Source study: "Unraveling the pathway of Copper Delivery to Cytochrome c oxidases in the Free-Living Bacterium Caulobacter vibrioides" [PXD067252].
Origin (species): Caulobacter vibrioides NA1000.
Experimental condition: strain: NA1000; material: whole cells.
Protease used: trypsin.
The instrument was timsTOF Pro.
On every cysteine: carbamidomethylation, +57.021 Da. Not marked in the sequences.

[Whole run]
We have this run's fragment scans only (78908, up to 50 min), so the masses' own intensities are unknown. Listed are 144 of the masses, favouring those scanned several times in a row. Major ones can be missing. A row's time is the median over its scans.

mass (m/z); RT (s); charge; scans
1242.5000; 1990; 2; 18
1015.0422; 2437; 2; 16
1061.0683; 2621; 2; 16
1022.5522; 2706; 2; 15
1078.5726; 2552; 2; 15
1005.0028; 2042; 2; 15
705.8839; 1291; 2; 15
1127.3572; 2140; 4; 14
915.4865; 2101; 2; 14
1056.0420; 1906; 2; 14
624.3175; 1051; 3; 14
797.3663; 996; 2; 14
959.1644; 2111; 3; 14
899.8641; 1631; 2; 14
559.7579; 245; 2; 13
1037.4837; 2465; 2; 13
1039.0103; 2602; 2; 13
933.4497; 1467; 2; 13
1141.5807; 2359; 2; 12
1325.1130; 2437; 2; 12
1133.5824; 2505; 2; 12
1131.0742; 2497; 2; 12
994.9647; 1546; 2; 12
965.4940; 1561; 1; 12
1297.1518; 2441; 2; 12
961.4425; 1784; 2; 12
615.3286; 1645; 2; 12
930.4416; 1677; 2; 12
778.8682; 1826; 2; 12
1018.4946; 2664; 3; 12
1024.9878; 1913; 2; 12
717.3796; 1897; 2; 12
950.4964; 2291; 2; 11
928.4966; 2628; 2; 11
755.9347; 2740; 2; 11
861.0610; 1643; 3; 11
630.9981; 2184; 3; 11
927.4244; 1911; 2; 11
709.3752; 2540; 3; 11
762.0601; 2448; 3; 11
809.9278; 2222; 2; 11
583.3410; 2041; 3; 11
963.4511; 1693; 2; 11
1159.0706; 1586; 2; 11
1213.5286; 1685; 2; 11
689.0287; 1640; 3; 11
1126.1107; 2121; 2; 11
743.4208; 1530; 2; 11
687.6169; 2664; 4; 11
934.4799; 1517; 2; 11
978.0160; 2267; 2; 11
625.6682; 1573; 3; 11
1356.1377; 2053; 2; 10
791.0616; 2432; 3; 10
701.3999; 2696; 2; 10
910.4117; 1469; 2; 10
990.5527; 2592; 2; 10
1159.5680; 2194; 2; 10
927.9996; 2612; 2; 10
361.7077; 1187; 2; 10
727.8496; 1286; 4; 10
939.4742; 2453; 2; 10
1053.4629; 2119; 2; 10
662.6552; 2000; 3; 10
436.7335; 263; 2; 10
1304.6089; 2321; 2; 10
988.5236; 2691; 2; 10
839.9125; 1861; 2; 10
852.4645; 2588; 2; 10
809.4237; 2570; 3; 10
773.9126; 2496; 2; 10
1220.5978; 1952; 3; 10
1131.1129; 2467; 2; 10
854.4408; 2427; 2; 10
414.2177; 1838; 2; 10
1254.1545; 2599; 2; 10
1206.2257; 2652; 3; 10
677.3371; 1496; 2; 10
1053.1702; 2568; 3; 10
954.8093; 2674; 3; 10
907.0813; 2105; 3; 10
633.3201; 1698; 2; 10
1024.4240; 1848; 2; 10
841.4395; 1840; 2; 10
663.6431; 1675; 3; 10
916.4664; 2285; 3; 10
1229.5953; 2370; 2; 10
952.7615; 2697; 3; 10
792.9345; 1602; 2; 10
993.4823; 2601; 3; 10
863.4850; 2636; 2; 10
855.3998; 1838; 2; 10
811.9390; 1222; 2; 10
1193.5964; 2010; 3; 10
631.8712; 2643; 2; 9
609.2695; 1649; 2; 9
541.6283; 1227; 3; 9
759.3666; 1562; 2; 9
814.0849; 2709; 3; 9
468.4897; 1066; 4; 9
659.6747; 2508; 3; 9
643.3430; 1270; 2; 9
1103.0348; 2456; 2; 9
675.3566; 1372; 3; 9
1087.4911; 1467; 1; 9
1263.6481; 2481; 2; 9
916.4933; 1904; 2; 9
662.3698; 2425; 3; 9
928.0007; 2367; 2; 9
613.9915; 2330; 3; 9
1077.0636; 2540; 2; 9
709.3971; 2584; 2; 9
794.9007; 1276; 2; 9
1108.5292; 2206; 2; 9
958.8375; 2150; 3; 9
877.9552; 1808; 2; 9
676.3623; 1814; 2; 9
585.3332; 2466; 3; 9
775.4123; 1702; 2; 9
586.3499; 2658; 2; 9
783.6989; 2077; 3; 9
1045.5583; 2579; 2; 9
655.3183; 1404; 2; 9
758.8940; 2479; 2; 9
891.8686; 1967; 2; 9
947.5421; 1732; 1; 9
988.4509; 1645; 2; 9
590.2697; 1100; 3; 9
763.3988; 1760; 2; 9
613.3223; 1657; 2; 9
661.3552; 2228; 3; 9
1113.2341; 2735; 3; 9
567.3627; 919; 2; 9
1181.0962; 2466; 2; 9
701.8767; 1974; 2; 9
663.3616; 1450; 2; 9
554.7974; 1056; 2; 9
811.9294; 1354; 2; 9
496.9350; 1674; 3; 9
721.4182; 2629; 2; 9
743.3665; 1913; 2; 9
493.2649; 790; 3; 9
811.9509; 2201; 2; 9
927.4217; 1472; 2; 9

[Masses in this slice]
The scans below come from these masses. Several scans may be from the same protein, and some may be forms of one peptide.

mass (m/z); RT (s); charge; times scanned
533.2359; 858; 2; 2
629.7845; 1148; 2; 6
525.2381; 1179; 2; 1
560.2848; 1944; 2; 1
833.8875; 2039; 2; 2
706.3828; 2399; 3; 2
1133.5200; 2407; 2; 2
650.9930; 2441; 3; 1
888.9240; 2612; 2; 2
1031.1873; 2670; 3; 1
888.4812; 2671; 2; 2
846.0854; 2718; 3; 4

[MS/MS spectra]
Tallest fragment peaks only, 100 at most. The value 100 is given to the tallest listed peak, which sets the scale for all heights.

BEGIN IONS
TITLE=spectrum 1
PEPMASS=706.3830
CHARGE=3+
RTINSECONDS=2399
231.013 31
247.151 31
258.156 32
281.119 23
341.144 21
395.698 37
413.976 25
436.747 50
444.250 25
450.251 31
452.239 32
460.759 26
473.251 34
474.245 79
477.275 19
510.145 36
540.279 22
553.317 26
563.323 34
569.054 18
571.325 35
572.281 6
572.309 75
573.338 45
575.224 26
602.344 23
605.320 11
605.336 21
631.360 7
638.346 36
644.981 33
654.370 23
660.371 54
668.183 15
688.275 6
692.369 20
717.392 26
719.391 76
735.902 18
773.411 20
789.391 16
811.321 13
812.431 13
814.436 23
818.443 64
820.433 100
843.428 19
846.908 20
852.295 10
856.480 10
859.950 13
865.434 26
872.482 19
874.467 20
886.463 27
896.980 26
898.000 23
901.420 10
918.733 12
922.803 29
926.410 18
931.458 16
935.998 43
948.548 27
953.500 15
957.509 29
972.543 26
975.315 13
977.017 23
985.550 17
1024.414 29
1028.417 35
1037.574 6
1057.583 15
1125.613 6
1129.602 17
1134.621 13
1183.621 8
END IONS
Explained peaks:
450.251,b9++
473.251,y5
572.309,y6
660.371,b6
719.391,y7
773.411,b15++
814.436,b16-NH3++
820.433,y8
935.998,y19++
977.017,y20-NH3++
985.550,y20++
Possible sequences: {"FVIDGKPAAGLEVTFVPGGSR": "fairly confident"}
From: DUF4198 domain-containing protein (CCNA_03157, A0A0H3CE32)

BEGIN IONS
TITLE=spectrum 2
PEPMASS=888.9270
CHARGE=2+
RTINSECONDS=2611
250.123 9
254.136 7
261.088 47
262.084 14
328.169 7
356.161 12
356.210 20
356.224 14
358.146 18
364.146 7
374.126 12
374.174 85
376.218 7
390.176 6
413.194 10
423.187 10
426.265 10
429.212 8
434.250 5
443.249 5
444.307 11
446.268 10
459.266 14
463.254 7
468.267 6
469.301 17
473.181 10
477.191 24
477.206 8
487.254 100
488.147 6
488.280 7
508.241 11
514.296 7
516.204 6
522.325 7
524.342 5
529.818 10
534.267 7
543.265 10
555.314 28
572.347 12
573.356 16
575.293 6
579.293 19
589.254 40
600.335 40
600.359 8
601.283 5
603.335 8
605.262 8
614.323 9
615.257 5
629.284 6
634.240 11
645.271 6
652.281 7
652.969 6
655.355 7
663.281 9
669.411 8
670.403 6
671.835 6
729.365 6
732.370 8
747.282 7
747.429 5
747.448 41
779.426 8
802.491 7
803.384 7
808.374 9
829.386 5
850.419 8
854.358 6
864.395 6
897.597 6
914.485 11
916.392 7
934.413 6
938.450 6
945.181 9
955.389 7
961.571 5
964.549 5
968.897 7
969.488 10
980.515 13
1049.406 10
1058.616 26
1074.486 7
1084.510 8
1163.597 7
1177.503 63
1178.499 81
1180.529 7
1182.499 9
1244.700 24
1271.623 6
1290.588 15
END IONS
Explained peaks:
261.088,b2
356.161,b3-H2O
374.174,b3
459.266,a4
487.254,b4
572.347,a5
579.293,y5
589.254,y10++
600.335,b5
854.358,y7
1177.503,y10
1178.499,y10 13C
1180.529,b10-H2O
1290.588,y11
Possible sequences: {"EMILLPPECDFGPMK": "fairly confident"}
From: LacI-family transcriptional regulator (CCNA_01020, A0A0H3C5A4)

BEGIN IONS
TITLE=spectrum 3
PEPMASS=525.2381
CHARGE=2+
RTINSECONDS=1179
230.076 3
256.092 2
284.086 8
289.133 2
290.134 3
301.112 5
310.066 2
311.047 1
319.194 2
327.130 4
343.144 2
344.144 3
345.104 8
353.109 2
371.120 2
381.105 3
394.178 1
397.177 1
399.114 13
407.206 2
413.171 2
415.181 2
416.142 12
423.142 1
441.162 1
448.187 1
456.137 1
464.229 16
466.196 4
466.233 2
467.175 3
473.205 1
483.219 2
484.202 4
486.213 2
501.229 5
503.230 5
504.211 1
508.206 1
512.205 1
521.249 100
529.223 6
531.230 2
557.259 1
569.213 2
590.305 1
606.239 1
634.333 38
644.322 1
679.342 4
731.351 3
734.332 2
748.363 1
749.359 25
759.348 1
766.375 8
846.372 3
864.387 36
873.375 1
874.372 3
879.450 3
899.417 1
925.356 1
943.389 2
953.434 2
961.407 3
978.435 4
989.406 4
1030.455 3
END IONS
Explained peaks:
230.076,internal ND
284.086,b3-NH3
289.133,y2-NH3
301.112,b3
344.144,internal DDL
345.104,internal NDD
399.114,b4-NH3
407.206,y3
416.142,b4
464.229,y4
501.229,a5
512.205,b5-NH3
521.249,y5
529.223,b5
569.213,b6-NH3
634.333,y6
731.351,y7-H2O
749.359,y7
846.372,y8-H2O
864.387,y8
961.407,y9-NH3
978.435,y9
Possible sequences: {"ANDDLGGTMR": "confident"}
From: CTP synthase (pyrG, B8GW64)

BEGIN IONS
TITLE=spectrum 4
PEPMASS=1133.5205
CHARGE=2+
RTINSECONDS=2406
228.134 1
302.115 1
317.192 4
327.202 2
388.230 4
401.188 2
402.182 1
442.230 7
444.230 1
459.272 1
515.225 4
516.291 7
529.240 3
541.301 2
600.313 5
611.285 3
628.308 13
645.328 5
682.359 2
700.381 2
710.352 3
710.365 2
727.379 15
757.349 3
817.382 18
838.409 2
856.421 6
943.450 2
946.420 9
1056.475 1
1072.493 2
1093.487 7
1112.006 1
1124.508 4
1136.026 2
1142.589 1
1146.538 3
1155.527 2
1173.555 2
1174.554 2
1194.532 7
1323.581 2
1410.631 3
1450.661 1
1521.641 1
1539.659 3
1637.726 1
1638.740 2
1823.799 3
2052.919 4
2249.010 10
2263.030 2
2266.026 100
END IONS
Explained peaks:
228.134,internal NL
302.115,internal DW
317.192,y3
327.202,b3
388.230,y4
442.230,b4
459.272,y5
516.291,y6
529.240,internal NLDW
600.313,a5
611.285,b5-NH3
628.308,b5
645.328,y7
710.352,b6-NH3
727.379,b6
817.382,y9
838.409,b7-H2O
856.421,b7
943.450,b8
946.420,y10
1072.493,b9
1093.487,y11
1124.508,precursor-H2O++
1155.527,b10-H2O
1173.555,b10
1174.554,b10 13C
1194.532,y12
1323.581,y13
1410.631,y14
1521.641,y15-H2O
1539.659,y15
1638.740,y16
2052.919,y19
2266.026,precursor
Possible sequences: {"VNLDWVESETFEGDEGAAAAR": "confident"}
From: CTP synthase (pyrG, B8GW64)

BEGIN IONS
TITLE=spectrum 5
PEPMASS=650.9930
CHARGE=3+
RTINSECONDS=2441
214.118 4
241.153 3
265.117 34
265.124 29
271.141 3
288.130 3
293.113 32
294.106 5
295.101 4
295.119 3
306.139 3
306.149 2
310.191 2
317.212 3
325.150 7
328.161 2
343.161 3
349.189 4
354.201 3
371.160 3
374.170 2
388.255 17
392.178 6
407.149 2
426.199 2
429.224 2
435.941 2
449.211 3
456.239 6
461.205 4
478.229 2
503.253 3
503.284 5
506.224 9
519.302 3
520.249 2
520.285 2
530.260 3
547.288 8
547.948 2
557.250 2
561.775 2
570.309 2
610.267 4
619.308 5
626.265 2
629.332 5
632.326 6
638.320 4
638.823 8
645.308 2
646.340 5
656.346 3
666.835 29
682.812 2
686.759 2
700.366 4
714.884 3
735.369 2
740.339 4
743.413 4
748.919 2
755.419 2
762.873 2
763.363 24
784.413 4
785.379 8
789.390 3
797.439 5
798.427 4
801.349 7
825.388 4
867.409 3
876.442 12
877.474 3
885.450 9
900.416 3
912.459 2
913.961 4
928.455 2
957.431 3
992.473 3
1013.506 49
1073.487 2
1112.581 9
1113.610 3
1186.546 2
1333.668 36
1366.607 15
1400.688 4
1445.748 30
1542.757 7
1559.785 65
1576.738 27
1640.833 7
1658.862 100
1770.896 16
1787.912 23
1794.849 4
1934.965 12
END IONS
Explained peaks:
214.118,internal VN
265.117,a2
293.113,b2
317.212,y3
325.150,internal EVN-H2O
343.161,internal EVN
374.170,b3-H2O
388.255,y4
392.178,b3
478.229,a4
503.284,y5
506.224,b4
619.308,b5
632.326,y6
638.320,y11++
645.308,precursor-NH3+++
666.835,y12++
763.363,y7
876.442,y8
885.450,y16-H2O++
1013.506,y9
1112.581,y10
1445.748,y13
1542.757,y14-NH3
1559.785,y14
1640.833,y15-H2O
1658.862,y15
1770.896,y16-NH3
1787.912,y16
Possible sequences: {"YEVNIGYVHLMEDAGLK": "confident"}
From: CTP synthase (pyrG, B8GW64)
Likely also present: ASFAPLFFDGVSHDESAR/3 at m/z 651.64, with y7 801.349, y8 900.416, y12 1366.607, y14 1576.738, y16 1794.849

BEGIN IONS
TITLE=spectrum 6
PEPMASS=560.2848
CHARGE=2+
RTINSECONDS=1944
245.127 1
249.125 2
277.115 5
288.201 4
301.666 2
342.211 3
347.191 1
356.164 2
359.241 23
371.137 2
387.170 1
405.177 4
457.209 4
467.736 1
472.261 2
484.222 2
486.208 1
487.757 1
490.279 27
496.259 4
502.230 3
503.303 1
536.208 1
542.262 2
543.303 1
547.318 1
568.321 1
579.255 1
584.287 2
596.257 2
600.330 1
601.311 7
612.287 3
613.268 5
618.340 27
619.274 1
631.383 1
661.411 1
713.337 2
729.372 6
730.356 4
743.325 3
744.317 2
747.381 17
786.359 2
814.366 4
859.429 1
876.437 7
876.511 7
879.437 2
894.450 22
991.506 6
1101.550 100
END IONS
Explained peaks:
245.127,internal PF
288.201,y2
342.211,y3-NH3
356.164,b3-NH3
359.241,y3
387.170,internal FEQ-H2O
405.177,internal FEQ
484.222,b4-H2O
490.279,y4
496.259,y8++
502.230,b4
601.311,y5-NH3
612.287,b5-H2O
613.268,b5-NH3
618.340,y5
729.372,y6-H2O
730.356,y6-NH3
743.325,b6-H2O
747.381,y6
814.366,b7-H2O
876.437,y7-H2O
894.450,y7
991.506,y8
Possible sequences: {"QPFEQMALR": "confident"}
From: LacI-family transcriptional regulator (CCNA_01020, A0A0H3C5A4)

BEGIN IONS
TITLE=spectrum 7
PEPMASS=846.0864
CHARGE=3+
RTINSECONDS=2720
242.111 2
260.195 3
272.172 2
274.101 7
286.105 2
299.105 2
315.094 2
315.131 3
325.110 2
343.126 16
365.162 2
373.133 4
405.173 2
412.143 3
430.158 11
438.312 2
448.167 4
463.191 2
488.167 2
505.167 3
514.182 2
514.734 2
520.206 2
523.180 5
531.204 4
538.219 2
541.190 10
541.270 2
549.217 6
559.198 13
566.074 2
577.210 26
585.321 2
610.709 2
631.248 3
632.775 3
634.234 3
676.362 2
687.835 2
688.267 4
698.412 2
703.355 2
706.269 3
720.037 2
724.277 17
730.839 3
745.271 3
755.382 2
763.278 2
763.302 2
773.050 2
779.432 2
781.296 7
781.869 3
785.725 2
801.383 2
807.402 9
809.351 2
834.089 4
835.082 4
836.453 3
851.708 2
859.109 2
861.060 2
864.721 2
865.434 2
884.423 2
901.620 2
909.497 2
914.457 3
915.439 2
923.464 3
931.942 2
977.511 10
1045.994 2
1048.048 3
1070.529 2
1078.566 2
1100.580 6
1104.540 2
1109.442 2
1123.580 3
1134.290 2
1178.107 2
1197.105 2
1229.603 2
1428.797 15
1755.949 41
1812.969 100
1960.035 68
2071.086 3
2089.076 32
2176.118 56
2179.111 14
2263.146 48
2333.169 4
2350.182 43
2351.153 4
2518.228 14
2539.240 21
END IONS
Explained peaks:
260.195,y2
274.101,b3
343.126,b4-H2O
430.158,b5-H2O
448.167,b5
549.217,a6
559.198,b6-H2O
577.210,b6
632.775,b12++
676.362,y5
706.269,b7-H2O
724.277,b7
730.839,b14++
763.278,b8-H2O
779.432,y13++
781.296,b8
807.402,y6
865.434,b17++
977.511,y8
1045.994,b20++
1123.580,y20-NH3++
1428.797,y12
1755.949,y15
1812.969,y16
1960.035,y17
2071.086,y18-H2O
2089.076,y18
2176.118,y19
2263.146,y20
2333.169,y21-NH3
2350.182,y21
Possible sequences: {"DASSSEFGPTERPVVGIMTEWIK": "confident"}
From: CTP synthase (pyrG, B8GW64)

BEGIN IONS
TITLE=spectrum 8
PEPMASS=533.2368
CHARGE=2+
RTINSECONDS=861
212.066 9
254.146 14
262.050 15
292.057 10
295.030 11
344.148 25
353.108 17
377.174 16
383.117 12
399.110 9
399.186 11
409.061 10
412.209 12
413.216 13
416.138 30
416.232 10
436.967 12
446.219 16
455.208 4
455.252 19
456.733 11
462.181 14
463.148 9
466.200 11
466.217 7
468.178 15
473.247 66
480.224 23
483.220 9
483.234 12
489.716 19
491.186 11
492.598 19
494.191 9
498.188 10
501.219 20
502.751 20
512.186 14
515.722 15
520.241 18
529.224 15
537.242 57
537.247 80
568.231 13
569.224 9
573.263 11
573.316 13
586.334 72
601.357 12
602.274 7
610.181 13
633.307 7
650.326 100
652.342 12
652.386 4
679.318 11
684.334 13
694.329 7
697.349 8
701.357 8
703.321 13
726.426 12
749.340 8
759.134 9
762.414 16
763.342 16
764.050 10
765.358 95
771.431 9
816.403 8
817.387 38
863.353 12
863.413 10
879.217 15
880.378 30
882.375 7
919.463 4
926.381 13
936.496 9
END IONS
Compared with scan 3, this peptide measures about 16.00 Da heavier. The peaks in common include scan 3's b4 and b5. Shifted by that mass: scan 3's y4 to 480.224, y5 to 537.247, y6 to 650.326, y7 to 765.358, y8 to 880.378.
Explained peaks:
399.110,b4-NH3
416.138,b4
473.247,y5-CH4SO
480.224,y4
529.224,b5
537.247,y5
568.231,b6-H2O
569.224,b6-NH3
633.307,y6-NH3
650.326,y6
701.357,y7-CH4SO
765.358,y7
863.353,y8-NH3
880.378,y8
Possible sequences: {"ANDDLGGTM[+15.9949]R": "confident"}
From: CTP synthase (pyrG, B8GW64)

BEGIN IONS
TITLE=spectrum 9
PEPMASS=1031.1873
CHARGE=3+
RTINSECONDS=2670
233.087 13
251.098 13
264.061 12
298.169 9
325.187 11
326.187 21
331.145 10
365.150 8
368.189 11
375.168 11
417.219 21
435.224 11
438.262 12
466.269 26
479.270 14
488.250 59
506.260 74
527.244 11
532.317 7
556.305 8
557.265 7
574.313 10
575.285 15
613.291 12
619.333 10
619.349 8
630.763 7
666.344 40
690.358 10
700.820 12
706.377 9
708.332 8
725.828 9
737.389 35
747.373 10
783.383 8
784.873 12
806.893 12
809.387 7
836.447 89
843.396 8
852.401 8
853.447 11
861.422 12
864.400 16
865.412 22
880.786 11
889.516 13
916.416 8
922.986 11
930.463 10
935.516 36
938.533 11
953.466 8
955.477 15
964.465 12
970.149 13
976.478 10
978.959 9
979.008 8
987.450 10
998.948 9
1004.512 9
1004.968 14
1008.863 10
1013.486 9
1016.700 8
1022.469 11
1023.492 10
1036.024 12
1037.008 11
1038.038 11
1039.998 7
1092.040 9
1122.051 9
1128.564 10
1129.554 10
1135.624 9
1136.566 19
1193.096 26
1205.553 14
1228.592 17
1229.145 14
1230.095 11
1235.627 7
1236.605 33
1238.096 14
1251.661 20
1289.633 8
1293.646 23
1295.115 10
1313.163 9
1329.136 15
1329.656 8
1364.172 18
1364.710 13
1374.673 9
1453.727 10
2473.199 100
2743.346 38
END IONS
Explained peaks: -
Possible sequences: no peptide assigned
A peptide near this m/z would explain some peaks: ALYSAISNAENNHNLDIDSLVVAEAYVGK/3 at m/z 1030.85, with b4 435.224, y4 466.269, b5 506.260, b6 619.349, y6 666.344, b7 706.377, y8 836.447, y9 935.516, y26 2743.346

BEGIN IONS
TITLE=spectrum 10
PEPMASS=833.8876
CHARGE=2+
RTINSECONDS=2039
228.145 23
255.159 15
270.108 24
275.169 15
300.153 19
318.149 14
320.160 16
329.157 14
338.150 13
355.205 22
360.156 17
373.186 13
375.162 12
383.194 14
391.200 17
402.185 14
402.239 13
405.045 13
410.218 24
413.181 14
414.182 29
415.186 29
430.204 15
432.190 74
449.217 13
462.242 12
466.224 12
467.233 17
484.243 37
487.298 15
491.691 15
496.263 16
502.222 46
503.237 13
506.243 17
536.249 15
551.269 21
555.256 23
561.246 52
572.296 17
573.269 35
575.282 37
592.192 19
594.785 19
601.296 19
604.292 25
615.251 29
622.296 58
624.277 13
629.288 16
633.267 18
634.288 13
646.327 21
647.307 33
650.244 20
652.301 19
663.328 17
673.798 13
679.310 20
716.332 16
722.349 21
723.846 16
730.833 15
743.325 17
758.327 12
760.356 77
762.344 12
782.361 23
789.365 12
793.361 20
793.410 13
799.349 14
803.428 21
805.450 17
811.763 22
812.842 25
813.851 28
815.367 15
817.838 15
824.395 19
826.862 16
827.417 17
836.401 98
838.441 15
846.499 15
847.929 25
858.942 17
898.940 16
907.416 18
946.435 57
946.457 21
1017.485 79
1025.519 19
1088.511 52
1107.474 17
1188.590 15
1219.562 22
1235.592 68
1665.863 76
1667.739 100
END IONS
Explained peaks:
275.169,y3
320.160,internal TFA
391.200,internal TFAA
414.182,b4-H2O
432.190,b4
536.249,y11-NH3++
561.246,b5-H2O
575.282,y6
629.288,y7-NH3
633.267,b6-NH3
646.327,y7
723.846,y14-H2O++
743.325,y8-NH3
760.356,y8
789.365,y15-H2O++
907.416,b8
946.435,y9
1017.485,y10
1088.511,y11
1235.592,y12
Possible sequences: {"AMQTFAAWNANEGAGK": "confident"}
From: LacI-family transcriptional regulator (CCNA_01020, A0A0H3C5A4)

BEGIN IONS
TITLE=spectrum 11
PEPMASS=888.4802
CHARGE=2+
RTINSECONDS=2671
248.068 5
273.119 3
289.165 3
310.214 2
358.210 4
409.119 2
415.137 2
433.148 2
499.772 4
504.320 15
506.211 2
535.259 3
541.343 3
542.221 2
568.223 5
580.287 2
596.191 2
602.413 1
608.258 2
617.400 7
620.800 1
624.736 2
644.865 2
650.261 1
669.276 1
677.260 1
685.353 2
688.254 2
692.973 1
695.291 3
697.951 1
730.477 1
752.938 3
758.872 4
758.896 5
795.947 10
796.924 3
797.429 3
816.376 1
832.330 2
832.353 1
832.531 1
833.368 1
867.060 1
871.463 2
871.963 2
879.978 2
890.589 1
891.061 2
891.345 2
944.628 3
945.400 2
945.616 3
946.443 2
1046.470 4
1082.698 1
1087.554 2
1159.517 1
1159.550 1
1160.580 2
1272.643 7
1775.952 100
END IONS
Explained peaks:
273.119,b3
358.210,internal LPF
415.137,b4-H2O
433.148,b4
504.320,y4
541.343,y9++
580.287,b10++
617.400,y5
677.260,b6-H2O
685.353,b12++
695.291,b6
730.477,y6
758.896,b13++
795.947,y13++
832.330,b7
879.978,precursor-NH3++
944.628,y8
1046.470,b9
1159.550,b10
1272.643,b11
1775.952,precursor
Possible sequences: {"GQSCYVHLTLLPFIK": "confident"}
From: CTP synthase (pyrG, B8GW64)

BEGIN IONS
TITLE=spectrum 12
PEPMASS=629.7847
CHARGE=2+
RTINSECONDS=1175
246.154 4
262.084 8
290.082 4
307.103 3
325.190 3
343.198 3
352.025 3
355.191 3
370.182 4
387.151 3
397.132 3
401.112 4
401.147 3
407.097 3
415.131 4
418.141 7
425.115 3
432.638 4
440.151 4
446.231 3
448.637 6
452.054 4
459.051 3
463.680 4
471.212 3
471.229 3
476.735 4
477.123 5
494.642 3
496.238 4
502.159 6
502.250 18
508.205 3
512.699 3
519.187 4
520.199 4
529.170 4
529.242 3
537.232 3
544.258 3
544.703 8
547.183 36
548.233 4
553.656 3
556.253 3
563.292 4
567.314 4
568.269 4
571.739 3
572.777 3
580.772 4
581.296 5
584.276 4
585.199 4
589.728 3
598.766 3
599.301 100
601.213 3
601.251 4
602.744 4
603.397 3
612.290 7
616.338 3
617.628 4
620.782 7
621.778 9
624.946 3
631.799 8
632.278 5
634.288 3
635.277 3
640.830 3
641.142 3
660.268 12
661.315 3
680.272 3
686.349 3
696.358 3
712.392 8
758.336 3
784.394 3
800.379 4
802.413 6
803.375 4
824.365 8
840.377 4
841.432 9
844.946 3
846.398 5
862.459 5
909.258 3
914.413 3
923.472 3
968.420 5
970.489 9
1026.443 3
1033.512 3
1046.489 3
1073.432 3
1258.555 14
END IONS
Explained peaks:
262.084,a2
290.082,b2
387.151,internal EQE
401.112,b3-NH3
418.141,b3
476.735,y8-NH3++
502.250,y4
519.187,a4
529.170,b4-H2O
547.183,b4
581.296,y5-H2O
599.301,y5
620.782,precursor-H2O++
660.268,b5
712.392,y6
841.432,y7
Possible sequences: {"CEQEIPPEEK": "confident"}
From: CTP synthase (pyrG, B8GW64)

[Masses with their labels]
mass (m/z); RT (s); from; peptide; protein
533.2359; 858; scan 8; ANDDLGGTM[+15.9949]R; pyrG
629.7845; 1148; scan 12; CEQEIPPEEK; pyrG
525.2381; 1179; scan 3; ANDDLGGTMR; pyrG
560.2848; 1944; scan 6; QPFEQMALR; LacI-family transcriptional regulator (A0A0H3C5A4)
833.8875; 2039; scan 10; AMQTFAAWNANEGAGK; LacI-family transcriptional regulator (A0A0H3C5A4)
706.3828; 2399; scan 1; FVIDGKPAAGLEVTFVPGGSR; DUF4198 domain-containing protein (A0A0H3CE32)
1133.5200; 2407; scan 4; VNLDWVESETFEGDEGAAAAR; pyrG
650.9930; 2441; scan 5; YEVNIGYVHLMEDAGLK; pyrG
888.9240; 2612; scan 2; EMILLPPECDFGPMK; LacI-family transcriptional regulator (A0A0H3C5A4)
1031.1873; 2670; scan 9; unlabelled; -
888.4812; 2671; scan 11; GQSCYVHLTLLPFIK; pyrG
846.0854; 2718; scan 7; DASSSEFGPTERPVVGIMTEWIK; pyrG

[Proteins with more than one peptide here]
- Scans 2, 6 and 10: 3 peptides of LacI-family transcriptional regulator (CCNA_01020, A0A0H3C5A4). These scans cover residues 119-133 and 293-317 of its 347 residues.
- Scans 3, 4, 5, 7, 8, 11 and 12: 6 peptides of CTP synthase (pyrG, B8GW64). These scans cover residues 172-186, 217-226, 329-349, 407-429, 438-447 and 478-494 of its 550 residues.